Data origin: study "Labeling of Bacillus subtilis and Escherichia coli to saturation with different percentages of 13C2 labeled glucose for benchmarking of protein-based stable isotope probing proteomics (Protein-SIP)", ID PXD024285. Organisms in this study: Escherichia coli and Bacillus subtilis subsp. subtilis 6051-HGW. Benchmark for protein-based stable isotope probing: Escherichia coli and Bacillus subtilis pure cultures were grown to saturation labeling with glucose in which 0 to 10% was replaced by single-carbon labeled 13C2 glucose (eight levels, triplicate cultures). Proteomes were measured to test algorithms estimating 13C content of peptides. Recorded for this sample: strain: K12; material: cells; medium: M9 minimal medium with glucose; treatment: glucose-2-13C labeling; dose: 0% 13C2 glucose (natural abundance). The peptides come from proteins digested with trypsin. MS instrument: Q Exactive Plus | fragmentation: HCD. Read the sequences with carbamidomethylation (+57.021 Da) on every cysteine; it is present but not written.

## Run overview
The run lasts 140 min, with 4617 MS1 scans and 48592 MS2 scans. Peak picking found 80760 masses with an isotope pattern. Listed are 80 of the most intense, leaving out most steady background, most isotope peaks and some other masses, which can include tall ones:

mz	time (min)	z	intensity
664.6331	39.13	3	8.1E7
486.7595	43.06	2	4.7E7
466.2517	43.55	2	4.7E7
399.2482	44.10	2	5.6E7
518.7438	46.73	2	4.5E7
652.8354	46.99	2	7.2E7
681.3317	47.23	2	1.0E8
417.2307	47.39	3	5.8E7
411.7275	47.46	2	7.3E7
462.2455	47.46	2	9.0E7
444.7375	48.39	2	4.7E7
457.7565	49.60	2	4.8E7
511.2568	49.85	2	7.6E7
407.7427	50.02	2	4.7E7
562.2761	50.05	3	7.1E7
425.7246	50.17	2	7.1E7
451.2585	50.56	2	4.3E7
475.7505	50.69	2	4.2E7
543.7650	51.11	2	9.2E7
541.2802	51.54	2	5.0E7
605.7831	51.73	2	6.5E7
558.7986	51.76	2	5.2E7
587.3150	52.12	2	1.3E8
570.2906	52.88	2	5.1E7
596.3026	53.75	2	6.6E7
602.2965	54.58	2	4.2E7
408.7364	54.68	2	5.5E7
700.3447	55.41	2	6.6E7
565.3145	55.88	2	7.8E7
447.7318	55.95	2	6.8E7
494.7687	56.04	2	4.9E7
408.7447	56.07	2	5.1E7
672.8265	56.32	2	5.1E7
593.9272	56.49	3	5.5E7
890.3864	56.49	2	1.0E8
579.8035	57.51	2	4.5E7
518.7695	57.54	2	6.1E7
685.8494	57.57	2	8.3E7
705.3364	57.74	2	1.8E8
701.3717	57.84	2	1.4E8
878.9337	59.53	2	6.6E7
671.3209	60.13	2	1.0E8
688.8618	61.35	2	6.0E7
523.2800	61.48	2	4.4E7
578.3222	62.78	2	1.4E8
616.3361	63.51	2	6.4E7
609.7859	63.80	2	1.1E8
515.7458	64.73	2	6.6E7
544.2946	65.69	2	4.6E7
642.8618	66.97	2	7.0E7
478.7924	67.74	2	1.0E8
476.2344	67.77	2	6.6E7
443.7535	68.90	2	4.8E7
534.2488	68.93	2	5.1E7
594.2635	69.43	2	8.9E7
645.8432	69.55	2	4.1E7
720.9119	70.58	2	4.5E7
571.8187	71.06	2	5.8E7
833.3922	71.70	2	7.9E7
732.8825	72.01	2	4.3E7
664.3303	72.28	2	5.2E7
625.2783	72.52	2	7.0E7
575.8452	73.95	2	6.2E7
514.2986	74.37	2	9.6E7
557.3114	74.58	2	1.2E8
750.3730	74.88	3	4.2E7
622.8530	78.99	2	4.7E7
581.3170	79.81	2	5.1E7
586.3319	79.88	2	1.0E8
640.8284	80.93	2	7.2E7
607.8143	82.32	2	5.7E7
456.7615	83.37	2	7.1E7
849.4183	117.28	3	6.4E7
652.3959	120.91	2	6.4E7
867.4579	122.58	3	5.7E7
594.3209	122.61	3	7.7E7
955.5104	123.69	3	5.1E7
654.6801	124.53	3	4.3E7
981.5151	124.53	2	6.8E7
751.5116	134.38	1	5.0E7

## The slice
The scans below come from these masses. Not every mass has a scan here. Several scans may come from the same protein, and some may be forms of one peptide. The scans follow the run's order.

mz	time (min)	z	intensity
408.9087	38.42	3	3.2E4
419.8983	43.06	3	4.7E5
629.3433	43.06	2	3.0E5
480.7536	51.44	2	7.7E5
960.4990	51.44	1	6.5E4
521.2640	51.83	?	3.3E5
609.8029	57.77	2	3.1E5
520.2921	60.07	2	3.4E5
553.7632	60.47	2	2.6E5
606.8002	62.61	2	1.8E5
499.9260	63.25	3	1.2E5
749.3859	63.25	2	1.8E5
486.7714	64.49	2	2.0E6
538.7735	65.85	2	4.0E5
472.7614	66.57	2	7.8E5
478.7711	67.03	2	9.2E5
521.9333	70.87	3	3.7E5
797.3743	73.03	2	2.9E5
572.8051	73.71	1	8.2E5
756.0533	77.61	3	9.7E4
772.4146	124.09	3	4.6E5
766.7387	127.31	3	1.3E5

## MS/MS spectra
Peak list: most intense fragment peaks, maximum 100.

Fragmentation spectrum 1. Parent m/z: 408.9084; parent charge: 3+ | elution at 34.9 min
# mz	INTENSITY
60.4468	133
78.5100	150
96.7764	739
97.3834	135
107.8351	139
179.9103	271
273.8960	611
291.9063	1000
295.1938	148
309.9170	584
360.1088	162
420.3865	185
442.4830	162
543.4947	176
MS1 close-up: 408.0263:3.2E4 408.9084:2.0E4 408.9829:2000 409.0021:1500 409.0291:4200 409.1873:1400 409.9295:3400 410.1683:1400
Peptide candidates: unidentified

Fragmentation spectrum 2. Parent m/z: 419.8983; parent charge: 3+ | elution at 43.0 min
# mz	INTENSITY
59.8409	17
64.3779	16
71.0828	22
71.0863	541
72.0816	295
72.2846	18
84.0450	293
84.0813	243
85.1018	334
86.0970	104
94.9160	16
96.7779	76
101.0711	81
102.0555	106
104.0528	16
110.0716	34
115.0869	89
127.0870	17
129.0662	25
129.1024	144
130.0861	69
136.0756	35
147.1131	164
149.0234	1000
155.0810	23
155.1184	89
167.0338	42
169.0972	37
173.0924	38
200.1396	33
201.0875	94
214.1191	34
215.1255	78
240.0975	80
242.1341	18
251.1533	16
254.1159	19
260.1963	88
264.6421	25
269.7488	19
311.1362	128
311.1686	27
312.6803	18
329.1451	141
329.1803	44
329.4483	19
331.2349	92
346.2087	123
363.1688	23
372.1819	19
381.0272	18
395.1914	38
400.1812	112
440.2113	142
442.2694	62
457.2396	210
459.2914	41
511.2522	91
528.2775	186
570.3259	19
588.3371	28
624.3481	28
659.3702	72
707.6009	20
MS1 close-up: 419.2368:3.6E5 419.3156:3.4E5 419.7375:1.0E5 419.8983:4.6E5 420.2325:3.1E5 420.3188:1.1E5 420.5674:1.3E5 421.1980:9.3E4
Peptide candidates:
1. KAEQAAAEQALK, 99%
Peak labels: 84.0450 (E-H2O immonium), 84.0813 (K-NH3 immonium), 86.0970 (L/I immonium), 101.0711 (Q immonium), 102.0555 (E immonium), 129.1024 (y1-H2O), 130.0861 (y1-NH3), 147.1131 (y1), 200.1396 (b2), 214.1191 (AAA internal), 260.1963 (y2), 264.6421 (b5^2), 311.1362 (AEQ-H2O internal), 311.1686 (b3-H2O), 329.1451 (AEQ internal), 329.1803 (b3), 331.2349 (y3), 400.1812 (AEQA internal), 440.2113 (b4-NH3), 442.2694 (y4-NH3), 457.2396 (b4), 459.2914 (y4), 511.2522 (b5-NH3), 528.2775 (b5), 570.3259 (y5-H2O), 588.3371 (y5), 659.3702 (y6)

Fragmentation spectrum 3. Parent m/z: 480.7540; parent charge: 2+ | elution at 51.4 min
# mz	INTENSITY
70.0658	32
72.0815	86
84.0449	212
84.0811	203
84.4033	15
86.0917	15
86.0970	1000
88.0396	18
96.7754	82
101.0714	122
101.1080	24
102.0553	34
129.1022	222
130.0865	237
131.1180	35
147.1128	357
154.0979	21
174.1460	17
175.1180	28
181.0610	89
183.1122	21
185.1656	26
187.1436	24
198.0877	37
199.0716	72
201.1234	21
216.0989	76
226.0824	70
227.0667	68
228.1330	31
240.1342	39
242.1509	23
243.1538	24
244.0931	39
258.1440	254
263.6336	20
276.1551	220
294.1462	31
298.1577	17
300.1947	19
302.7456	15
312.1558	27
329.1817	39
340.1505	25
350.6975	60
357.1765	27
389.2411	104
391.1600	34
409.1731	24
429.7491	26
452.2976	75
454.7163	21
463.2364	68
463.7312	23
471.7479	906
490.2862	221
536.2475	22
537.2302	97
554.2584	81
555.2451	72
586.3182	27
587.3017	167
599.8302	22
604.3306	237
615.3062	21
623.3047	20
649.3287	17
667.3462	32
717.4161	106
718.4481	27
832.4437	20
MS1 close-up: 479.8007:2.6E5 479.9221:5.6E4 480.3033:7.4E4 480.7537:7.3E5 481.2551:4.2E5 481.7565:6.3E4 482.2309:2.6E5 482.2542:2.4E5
Peptide candidates:
1. QDLNTLEK, 99%
Peak labels: 84.0449 (E-H2O immonium), 84.0811 (K-NH3 immonium), 86.0970 (L/I immonium), 88.0396 (D immonium), 101.0714 (a1), 101.1080 (K immonium), 102.0553 (E immonium), 129.1022 (y1-H2O), 130.0865 (y1-NH3), 147.1128 (y1), 216.0989 (a2), 226.0824 (b2-H2O), 227.0667 (b2-NH3), 228.1330 (LN internal), 244.0931 (b2), 258.1440 (y2-H2O), 276.1551 (y2), 329.1817 (a3), 340.1505 (b3-NH3), 350.6975 (y6-NH3^2), 357.1765 (b3), 389.2411 (y3), 471.7479 (precursor-H2O^2), 490.2862 (y4), 554.2584 (b5-H2O), 555.2451 (b5-NH3), 586.3182 (y5-H2O), 587.3017 (y5-NH3), 604.3306 (y5), 667.3462 (b6-H2O), 717.4161 (y6), 832.4437 (y7)

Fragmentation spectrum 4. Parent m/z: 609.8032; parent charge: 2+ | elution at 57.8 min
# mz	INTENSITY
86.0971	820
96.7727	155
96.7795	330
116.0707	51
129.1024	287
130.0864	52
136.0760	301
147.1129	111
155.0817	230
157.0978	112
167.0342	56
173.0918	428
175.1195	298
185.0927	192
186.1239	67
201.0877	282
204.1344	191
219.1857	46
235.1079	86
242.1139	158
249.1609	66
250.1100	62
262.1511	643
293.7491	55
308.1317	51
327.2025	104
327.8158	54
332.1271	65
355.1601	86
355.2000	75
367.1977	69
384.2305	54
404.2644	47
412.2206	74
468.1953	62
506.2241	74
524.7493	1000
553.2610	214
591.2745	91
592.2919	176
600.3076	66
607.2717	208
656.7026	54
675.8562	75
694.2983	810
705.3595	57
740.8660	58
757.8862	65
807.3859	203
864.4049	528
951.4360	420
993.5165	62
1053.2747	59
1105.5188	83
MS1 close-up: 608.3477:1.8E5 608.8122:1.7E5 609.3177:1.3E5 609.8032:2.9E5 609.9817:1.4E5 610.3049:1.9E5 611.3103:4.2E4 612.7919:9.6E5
Peptide candidates:
1. LGPSGLSTEDSR, 99%
Peak labels: 86.0971 (L/I immonium), 155.0817 (GP internal), 157.0978 (PS-CO internal), 175.1195 (y1), 185.0927 (PS internal), 242.1139 (GPS internal), 262.1511 (y2), 327.2025 (a4), 355.2000 (b4), 412.2206 (b5), 506.2241 (y4), 524.7493 (y10^2), 553.2610 (y11^2), 607.2717 (y5), 694.2983 (y6), 807.3859 (y7), 864.4049 (y8), 951.4360 (y9), 1105.5188 (y11)

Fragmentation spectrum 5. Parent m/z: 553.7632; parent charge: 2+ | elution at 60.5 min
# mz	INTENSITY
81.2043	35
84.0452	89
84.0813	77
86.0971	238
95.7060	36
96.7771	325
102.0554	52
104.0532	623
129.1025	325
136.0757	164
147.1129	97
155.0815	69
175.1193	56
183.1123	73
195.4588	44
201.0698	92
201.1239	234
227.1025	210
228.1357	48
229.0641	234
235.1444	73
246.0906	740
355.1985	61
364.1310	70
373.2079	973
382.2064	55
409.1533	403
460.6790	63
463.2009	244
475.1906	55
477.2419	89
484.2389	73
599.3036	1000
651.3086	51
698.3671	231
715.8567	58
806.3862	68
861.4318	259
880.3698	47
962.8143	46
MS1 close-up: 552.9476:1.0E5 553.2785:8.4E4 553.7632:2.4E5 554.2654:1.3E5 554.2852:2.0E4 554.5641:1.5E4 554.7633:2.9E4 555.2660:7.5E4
Peptide candidates:
1. MNYVPEPEK, 99%
Peak labels: 84.0452 (E-H2O immonium), 84.0813 (K-NH3 immonium), 102.0554 (E immonium), 104.0532 (M immonium), 129.1025 (y1-H2O), 136.0757 (Y immonium), 147.1129 (y1), 227.1025 (PE internal), 229.0641 (b2-NH3), 246.0906 (b2), 355.1985 (y3-H2O), 373.2079 (y3), 409.1533 (b3), 484.2389 (y4-H2O), 599.3036 (y5), 698.3671 (y6), 861.4318 (y7)

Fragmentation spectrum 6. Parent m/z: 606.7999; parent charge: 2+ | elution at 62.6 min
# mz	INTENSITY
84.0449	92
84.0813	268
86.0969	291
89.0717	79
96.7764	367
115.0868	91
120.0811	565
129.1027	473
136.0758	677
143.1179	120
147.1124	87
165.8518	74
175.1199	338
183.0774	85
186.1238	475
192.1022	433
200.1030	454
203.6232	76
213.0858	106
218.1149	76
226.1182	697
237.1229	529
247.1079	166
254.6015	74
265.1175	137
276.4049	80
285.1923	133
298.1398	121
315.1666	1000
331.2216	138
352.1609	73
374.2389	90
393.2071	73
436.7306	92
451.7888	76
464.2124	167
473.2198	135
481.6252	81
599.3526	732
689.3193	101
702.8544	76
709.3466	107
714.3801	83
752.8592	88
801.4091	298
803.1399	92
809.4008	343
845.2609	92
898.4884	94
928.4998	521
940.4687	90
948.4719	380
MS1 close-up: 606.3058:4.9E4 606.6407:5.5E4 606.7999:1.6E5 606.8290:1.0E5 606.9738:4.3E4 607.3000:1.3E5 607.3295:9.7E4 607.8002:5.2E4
Peptide candidates:
1. YTFSDPQVQK, 99%
Peak labels: 84.0449 (Q-NH3 immonium), 84.0813 (K-NH3 immonium), 120.0811 (F immonium), 129.1027 (y1-H2O), 136.0758 (Y immonium), 147.1124 (y1), 237.1229 (a2), 247.1079 (b2-H2O), 265.1175 (b2), 374.2389 (y3), 599.3526 (y5), 714.3801 (y6), 801.4091 (y7), 948.4719 (y8)

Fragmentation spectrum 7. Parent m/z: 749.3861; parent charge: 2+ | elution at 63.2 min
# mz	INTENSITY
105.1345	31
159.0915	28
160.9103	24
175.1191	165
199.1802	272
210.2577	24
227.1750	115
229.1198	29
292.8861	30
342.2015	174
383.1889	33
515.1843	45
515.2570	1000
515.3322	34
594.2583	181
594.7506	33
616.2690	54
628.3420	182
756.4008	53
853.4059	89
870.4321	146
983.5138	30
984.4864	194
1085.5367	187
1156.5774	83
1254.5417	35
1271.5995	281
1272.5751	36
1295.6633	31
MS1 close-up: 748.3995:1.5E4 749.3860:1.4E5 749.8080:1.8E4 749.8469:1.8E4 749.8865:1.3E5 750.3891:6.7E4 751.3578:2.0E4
Peptide candidates:
1. ILDATNNQLPQDR, 99%
Peak labels: 175.1191 (y1), 199.1802 (a2), 227.1750 (b2), 229.1198 (LD internal), 342.2015 (b3), 515.2570 (y4), 756.4008 (y6), 853.4059 (b8-NH3), 870.4321 (b8), 983.5138 (b9), 984.4864 (y8), 1085.5367 (y9), 1156.5774 (y10), 1271.5995 (y11)

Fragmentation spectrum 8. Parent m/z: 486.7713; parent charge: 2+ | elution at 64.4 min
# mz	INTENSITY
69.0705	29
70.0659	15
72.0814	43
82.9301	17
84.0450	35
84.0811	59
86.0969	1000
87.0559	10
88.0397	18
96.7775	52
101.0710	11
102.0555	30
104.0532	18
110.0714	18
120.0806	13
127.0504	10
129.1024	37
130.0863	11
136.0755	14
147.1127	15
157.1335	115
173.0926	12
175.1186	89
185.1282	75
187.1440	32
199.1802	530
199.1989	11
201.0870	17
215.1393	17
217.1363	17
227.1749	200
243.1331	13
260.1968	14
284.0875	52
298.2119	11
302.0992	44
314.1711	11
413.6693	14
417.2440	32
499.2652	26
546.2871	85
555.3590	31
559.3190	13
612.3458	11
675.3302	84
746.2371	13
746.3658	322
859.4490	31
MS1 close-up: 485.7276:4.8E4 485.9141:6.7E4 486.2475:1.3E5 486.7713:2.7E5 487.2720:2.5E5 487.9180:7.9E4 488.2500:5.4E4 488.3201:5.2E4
Peptide candidates:
1. ILAEEIER, 99%
Peak labels: 84.0450 (E-H2O immonium), 86.0969 (L/I immonium), 102.0555 (E immonium), 157.1335 (LA-CO internal), 173.0926 (AE-CO internal), 175.1186 (y1), 185.1282 (LA internal), 199.1802 (a2), 201.0870 (AE internal), 215.1393 (EI-CO internal), 227.1749 (b2), 243.1331 (EI internal), 298.2119 (b3), 314.1711 (LAE internal), 417.2440 (y3), 546.2871 (y4), 675.3302 (y5), 746.3658 (y6), 859.4490 (y7)

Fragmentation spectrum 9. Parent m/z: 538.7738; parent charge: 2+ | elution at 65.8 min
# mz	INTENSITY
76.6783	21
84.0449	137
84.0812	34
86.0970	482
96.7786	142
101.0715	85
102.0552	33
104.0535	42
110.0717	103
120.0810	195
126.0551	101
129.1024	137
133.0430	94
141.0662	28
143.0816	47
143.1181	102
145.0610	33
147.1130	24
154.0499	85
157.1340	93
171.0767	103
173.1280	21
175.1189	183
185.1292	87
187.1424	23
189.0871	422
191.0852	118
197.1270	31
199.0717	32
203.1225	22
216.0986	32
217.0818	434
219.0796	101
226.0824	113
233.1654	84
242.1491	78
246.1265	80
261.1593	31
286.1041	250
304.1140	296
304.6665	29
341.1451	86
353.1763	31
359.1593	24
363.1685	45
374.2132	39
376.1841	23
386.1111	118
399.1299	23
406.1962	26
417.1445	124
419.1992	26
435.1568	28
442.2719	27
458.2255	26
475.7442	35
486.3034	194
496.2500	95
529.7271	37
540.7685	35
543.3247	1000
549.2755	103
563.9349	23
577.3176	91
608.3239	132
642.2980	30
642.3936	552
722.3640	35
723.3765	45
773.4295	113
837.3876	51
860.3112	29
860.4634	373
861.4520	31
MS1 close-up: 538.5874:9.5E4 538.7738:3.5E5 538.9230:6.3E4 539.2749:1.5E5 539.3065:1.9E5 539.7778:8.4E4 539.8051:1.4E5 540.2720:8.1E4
Peptide candidates:
1. SESMVGPLTR, 99%
Peak labels: 84.0449 (E-H2O immonium), 86.0970 (L/I immonium), 102.0552 (E immonium), 104.0535 (M immonium), 175.1189 (y1), 189.0871 (a2), 191.0852 (SM-CO internal), 199.0717 (b2-H2O), 217.0818 (b2), 219.0796 (SM internal), 286.1041 (b3-H2O), 304.1140 (b3), 417.1445 (b4-H2O), 435.1568 (b4), 486.3034 (y4), 543.3247 (y5), 642.3936 (y6), 773.4295 (y7), 860.4634 (y8)

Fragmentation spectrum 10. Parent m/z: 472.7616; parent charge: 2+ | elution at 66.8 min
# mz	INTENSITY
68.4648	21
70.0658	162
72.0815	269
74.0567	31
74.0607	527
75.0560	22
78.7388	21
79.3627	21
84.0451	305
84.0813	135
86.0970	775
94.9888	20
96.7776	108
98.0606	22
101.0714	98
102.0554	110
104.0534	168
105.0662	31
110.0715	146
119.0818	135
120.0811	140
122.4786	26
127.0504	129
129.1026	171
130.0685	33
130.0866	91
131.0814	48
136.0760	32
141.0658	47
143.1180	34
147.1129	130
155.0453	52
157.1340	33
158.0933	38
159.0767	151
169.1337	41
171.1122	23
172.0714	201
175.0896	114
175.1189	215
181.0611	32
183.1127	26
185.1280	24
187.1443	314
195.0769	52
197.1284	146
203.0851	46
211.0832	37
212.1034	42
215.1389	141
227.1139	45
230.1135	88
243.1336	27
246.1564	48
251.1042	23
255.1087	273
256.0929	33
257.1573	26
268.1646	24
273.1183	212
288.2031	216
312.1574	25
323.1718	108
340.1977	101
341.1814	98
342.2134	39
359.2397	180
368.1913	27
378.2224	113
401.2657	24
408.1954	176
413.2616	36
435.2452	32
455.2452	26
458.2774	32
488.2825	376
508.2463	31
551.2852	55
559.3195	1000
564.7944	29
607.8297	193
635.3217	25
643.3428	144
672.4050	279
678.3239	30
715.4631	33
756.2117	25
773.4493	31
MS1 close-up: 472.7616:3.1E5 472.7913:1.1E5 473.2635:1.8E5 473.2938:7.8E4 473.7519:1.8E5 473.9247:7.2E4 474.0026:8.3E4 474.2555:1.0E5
Peptide candidates:
1. GNTLAELAR, 99%
Peak labels: 74.0607 (T immonium), 84.0451 (E-H2O immonium), 86.0970 (L/I immonium), 102.0554 (E immonium), 155.0453 (b2-NH3), 158.0933 (y1-NH3), 172.0714 (b2), 175.1189 (y1), 246.1564 (y2), 255.1087 (b3-H2O), 256.0929 (b3-NH3), 273.1183 (b3), 342.2134 (y3-NH3), 359.2397 (y3), 368.1913 (b4-H2O), 378.2224 (y7-H2O^2), 435.2452 (y8-H2O^2), 488.2825 (y4), 559.3195 (y5), 672.4050 (y6), 773.4493 (y7)

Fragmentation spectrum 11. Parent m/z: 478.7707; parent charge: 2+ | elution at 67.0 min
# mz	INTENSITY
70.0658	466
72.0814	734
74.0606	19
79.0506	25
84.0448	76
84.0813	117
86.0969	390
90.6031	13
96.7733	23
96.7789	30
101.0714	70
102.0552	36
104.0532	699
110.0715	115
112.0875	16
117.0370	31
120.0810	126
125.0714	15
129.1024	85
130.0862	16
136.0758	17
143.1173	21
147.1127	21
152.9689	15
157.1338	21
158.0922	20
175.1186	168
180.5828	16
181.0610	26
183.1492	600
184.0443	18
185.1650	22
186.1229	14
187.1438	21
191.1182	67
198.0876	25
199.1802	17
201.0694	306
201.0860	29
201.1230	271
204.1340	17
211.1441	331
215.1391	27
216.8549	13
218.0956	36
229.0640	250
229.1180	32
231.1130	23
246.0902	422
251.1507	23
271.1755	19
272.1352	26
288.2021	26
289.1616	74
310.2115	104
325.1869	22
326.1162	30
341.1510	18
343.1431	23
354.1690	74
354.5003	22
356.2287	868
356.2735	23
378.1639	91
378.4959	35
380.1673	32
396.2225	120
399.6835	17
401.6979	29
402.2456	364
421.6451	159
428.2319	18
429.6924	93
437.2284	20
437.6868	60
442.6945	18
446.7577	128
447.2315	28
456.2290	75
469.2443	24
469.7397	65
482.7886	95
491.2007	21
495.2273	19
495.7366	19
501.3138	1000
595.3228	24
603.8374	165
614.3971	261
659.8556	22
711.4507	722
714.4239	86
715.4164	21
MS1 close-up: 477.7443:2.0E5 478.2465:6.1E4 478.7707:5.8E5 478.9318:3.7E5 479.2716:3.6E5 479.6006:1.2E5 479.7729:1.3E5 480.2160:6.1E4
Peptide candidates:
1. MNPIVINR, 99%
Peak labels: 70.0658 (P immonium), 72.0814 (V immonium), 86.0969 (L/I immonium), 104.0532 (M immonium), 112.0875 (R-NH3 immonium), 158.0922 (y1-NH3), 175.1186 (y1), 183.1492 (PI-CO internal), 211.1441 (PI internal), 218.0956 (a2), 229.0640 (b2-NH3), 246.0902 (b2), 272.1352 (y2-NH3), 289.1616 (y2), 310.2115 (PIV internal), 325.1869 (NPI internal), 326.1162 (b3-NH3), 343.1431 (b3), 356.2287 (y6^2), 402.2456 (y3), 428.2319 (a4), 456.2290 (b4), 501.3138 (y4), 614.3971 (y5), 711.4507 (y6)

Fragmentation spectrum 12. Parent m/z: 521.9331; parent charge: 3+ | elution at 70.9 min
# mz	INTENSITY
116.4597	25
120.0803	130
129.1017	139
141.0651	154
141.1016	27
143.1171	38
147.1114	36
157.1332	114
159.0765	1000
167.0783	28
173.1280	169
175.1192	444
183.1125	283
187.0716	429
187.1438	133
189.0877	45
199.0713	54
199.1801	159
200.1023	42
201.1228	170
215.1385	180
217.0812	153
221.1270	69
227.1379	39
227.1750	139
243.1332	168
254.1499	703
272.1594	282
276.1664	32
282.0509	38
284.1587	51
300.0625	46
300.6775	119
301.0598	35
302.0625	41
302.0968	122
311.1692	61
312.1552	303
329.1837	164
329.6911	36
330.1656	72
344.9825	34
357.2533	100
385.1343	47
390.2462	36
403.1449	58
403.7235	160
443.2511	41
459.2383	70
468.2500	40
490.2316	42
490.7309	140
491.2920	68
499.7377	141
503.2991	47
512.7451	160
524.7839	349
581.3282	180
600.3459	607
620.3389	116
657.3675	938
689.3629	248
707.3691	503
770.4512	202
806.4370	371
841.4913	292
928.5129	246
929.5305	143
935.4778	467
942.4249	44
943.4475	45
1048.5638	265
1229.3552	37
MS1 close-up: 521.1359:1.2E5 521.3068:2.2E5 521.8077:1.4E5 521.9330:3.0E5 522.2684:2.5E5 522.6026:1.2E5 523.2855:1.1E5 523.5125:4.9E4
Peptide candidates:
1. DADTLLEVSETSKR, 99%
Peak labels: 159.0765 (a2), 175.1192 (y1), 187.0716 (b2), 302.0968 (b3), 312.1552 (DTL-H2O internal), 330.1656 (DTL internal), 385.1343 (b4-H2O), 390.2462 (y3), 403.1449 (b4), 403.7235 (y7^2), 443.2511 (DTLL internal), 459.2383 (y8-H2O^2), 468.2500 (y8^2), 491.2920 (y4), 524.7839 (y9^2), 581.3282 (y10^2), 620.3389 (y5), 689.3629 (y12^2), 707.3691 (y6), 806.4370 (y7), 935.4778 (y8), 1048.5638 (y9)
Likely co-fragmented peptide: ISALGPGGLTR, 2+, precursor 521.31. Ions: 201.1228 (b2), 272.1594 (b3), 276.1664 (y2), 600.3459 (y6), 657.3675 (y7), 770.4512 (y8), 841.4913 (y9)

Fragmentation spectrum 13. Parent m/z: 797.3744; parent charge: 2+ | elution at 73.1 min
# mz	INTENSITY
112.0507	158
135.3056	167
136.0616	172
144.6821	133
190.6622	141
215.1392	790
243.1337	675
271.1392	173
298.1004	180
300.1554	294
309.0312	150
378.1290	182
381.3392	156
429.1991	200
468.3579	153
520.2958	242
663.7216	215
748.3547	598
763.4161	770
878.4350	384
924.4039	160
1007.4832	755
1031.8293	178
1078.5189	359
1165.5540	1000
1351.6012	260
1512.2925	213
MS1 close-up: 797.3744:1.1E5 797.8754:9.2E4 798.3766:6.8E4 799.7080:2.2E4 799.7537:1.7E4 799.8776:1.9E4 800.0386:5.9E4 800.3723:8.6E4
Peptide candidates:
1. LEGESAEDGSVMTLR, 99%
Peak labels: 215.1392 (a2), 243.1337 (b2), 300.1554 (b3), 429.1991 (b4), 520.2958 (y4), 763.4161 (y7), 878.4350 (y8), 1007.4832 (y9), 1078.5189 (y10), 1165.5540 (y11), 1351.6012 (y13)

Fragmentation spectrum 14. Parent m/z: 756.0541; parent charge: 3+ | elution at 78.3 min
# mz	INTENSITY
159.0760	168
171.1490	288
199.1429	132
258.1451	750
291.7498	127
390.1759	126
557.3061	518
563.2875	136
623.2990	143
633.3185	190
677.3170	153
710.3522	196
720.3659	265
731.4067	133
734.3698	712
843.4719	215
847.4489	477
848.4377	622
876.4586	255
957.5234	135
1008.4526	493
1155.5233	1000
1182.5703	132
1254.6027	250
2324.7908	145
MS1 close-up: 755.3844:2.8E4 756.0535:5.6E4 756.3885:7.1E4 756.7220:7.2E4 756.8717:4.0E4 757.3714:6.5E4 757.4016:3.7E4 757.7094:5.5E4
Peptide candidates:
1. VVYRPDINQGNYLTANDVSK, 90%
Peak labels: 171.1490 (a2), 199.1429 (b2), 563.2875 (b10-NH3^2), 633.3185 (y6), 710.3522 (b12^2), 734.3698 (y7), 843.4719 (b7), 847.4489 (y8), 957.5234 (b8)

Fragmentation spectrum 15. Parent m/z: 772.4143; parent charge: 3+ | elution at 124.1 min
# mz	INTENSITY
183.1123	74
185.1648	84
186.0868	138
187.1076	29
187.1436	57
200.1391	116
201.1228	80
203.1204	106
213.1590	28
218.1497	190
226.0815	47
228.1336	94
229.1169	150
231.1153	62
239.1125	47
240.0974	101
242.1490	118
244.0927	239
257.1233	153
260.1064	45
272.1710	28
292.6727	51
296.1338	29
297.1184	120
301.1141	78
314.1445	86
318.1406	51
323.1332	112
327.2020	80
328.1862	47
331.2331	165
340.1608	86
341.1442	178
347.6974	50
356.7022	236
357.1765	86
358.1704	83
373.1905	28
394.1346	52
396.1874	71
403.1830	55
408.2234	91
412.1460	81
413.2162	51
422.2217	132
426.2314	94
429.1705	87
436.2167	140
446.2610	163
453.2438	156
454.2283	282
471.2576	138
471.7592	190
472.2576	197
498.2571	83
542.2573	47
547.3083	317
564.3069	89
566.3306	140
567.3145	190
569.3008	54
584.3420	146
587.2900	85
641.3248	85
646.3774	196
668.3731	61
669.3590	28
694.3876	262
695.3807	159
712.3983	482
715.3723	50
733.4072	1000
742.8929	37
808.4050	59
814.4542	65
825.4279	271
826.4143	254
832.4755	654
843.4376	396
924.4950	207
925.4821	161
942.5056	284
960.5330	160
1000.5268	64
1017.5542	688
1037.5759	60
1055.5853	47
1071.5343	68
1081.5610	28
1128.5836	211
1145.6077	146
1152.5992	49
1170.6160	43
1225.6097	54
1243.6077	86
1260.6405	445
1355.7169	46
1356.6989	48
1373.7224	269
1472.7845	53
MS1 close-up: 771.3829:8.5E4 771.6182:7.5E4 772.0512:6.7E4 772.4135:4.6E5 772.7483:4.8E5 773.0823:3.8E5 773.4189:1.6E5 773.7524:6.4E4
Peptide candidates:
1. QQTILQMVIDQGQVSVTDLAK, 99%
Peak labels: 185.1648 (VI-CO internal), 186.0868 (QG internal), 187.1076 (VS internal), 200.1391 (y2-H2O), 201.1228 (y2-NH3), 203.1204 (MV-CO internal), 213.1590 (VI internal), 218.1497 (y2), 228.1336 (QV internal), 229.1169 (ID internal), 231.1153 (MV internal), 239.1125 (b2-H2O), 240.0974 (b2-NH3), 242.1490 (LQ internal), 244.0927 (DQ internal), 257.1233 (b2), 260.1064 (QM internal), 301.1141 (DQG internal), 314.1445 (QGQ internal), 328.1862 (VID internal), 331.2331 (y3), 340.1608 (b3-H2O), 341.1442 (b3-NH3), 357.1765 (IDQ internal), 358.1704 (b3), 373.1905 (LQM internal), 403.1830 (SVTD internal), 408.2234 (y8-NH3^2), 413.2162 (QGQV internal), 429.1705 (DQGQ internal), 446.2610 (y4), 453.2438 (b4-H2O), 454.2283 (b4-NH3), 471.2576 (b4), 471.7592 (y9-H2O^2), 472.2576 (y9-NH3^2), 547.3083 (y5), 564.3069 (y11-H2O^2), 566.3306 (b5-H2O), 567.3145 (b5-NH3), 584.3420 (b5), 646.3774 (y6), 694.3876 (b6-H2O), 712.3983 (b6), 733.4072 (y7), 825.4279 (b7-H2O), 826.4143 (b7-NH3), 832.4755 (y8), 843.4376 (b7), 924.4950 (b8-H2O), 925.4821 (b8-NH3), 942.5056 (b8), 960.5330 (y9), 1000.5268 (y10-NH3), 1017.5542 (y10), 1037.5759 (b9-H2O), 1055.5853 (b9), 1128.5836 (y11-NH3), 1145.6077 (y11), 1152.5992 (b10-H2O), 1170.6160 (b10), 1243.6077 (y12-NH3), 1260.6405 (y12), 1356.6989 (y13-NH3), 1373.7224 (y13), 1472.7845 (y14)

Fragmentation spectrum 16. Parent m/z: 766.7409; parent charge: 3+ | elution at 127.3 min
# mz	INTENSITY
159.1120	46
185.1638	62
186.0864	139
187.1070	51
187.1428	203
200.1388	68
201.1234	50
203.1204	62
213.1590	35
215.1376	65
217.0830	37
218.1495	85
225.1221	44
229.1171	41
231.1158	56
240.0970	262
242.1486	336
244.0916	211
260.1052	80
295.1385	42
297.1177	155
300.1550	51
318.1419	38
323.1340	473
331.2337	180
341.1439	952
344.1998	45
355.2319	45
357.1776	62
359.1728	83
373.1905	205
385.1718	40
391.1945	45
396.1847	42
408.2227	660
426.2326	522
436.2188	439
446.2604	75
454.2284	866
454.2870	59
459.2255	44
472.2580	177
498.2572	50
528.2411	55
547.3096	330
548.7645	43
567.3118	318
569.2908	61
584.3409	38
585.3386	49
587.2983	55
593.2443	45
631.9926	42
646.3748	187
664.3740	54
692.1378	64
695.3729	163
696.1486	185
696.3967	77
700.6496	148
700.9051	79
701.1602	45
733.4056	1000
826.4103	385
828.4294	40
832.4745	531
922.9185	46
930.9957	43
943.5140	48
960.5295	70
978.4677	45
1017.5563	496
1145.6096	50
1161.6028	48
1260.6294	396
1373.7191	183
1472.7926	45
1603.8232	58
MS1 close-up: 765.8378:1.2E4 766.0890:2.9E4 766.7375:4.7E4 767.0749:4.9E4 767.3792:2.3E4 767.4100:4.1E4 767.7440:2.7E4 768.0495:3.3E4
Against scan 15, the neutral mass is about 17.02 Da lighter. Shared peaks include that scan's y7, y8, y9, y10, y11, y12, y13 and y14. Moved by the same mass: that scan's b2 to 240.0970, b3 to 341.1439, b4 to 454.2284, b5 to 567.3118, b6 to 695.3729.
Peptide candidates:
1. [Gln->pyro-Glu]-QQTILQMVIDQGQVSVTDLAK, 99%
Peak labels: 159.1120 (VS-CO internal), 185.1638 (VI-CO internal), 186.0864 (QG internal), 187.1070 (VS internal), 187.1428 (TI-CO internal), 200.1388 (y2-H2O), 201.1234 (y2-NH3), 203.1204 (MV-CO internal), 213.1590 (VI internal), 215.1376 (TI internal), 217.0830 (TD internal), 218.1495 (y2), 229.1171 (ID internal), 231.1158 (MV internal), 240.0970 (b2), 242.1486 (LQ internal), 244.0916 (DQ internal), 260.1052 (QM internal), 300.1550 (DLA internal), 323.1340 (b3-H2O), 331.2337 (y3), 341.1439 (b3), 344.1998 (MVI internal), 355.2319 (ILQ internal), 357.1776 (IDQ internal), 359.1728 (QMV internal), 373.1905 (LQM internal), 408.2227 (y8-NH3^2), 426.2326 (a4), 436.2188 (b4-H2O), 446.2604 (y4), 454.2284 (b4), 459.2255 (MVID internal), 472.2580 (y9-NH3^2), 547.3096 (y5), 567.3118 (b5), 646.3748 (y6), 695.3729 (b6), 733.4056 (y7), 826.4103 (b7), 832.4745 (y8), 943.5140 (y9-NH3), 960.5295 (y9), 1017.5563 (y10), 1145.6096 (y11), 1260.6294 (y12), 1373.7191 (y13), 1472.7926 (y14), 1603.8232 (y15)

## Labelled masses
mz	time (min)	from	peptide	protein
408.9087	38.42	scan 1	unknown	-
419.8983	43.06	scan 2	KAEQAAAEQALK	rnc
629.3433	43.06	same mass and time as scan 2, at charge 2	KAEQAAAEQALK	rnc
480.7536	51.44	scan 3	QDLNTLEK	yciT
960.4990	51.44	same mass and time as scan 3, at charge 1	QDLNTLEK	yciT
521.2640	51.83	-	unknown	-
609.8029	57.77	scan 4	LGPSGLSTEDSR	ybjD
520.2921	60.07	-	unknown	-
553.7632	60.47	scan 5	MNYVPEPEK	avtA
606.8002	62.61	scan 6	YTFSDPQVQK	dsbD
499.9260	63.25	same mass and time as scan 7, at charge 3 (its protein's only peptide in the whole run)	ILDATNNQLPQDR	fimC (rests on one peptide)
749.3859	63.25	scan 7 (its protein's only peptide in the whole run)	ILDATNNQLPQDR	fimC (rests on one peptide)
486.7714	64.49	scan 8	ILAEEIER	avtA
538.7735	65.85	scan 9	SESMVGPLTR	yciT
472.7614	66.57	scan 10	GNTLAELAR	rnc
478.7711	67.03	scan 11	MNPIVINR	rnc
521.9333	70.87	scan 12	DADTLLEVSETSKR	panC
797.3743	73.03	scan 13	LEGESAEDGSVMTLR	ybjD
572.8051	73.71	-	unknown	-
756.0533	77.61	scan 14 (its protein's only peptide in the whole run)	VVYRPDINQGNYLTANDVSK	bamE (rests on one peptide)
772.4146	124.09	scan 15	QQTILQMVIDQGQVSVTDLAK	yciT
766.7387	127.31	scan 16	[Gln->pyro-Glu]-QQTILQMVIDQGQVSVTDLAK	yciT

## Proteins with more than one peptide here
- Scans 2, 10 and 11: 3 peptides of Ribonuclease 3 (rnc, P0A7Y2). These scans cover residues 1-8, 78-86 and 210-221 of its 226 residues.
- Scans 3, 9, 15 and 16: 3 peptides of Uncharacterized HTH-type transcriptional regulator YciT (yciT, P76034). These scans cover residues 5-25, 36-43 and 143-152 of its 249 residues.
- Scans 4 and 13: 2 peptides of Uncharacterized protein YbjD (ybjD, P75828). These scans cover residues 114-128 and 351-362 of its 552 residues.
- Scans 5 and 8: 2 peptides of Valine--pyruvate aminotransferase (avtA, P09053). These scans cover residues 389-397 and 404-411 of its 417 residues.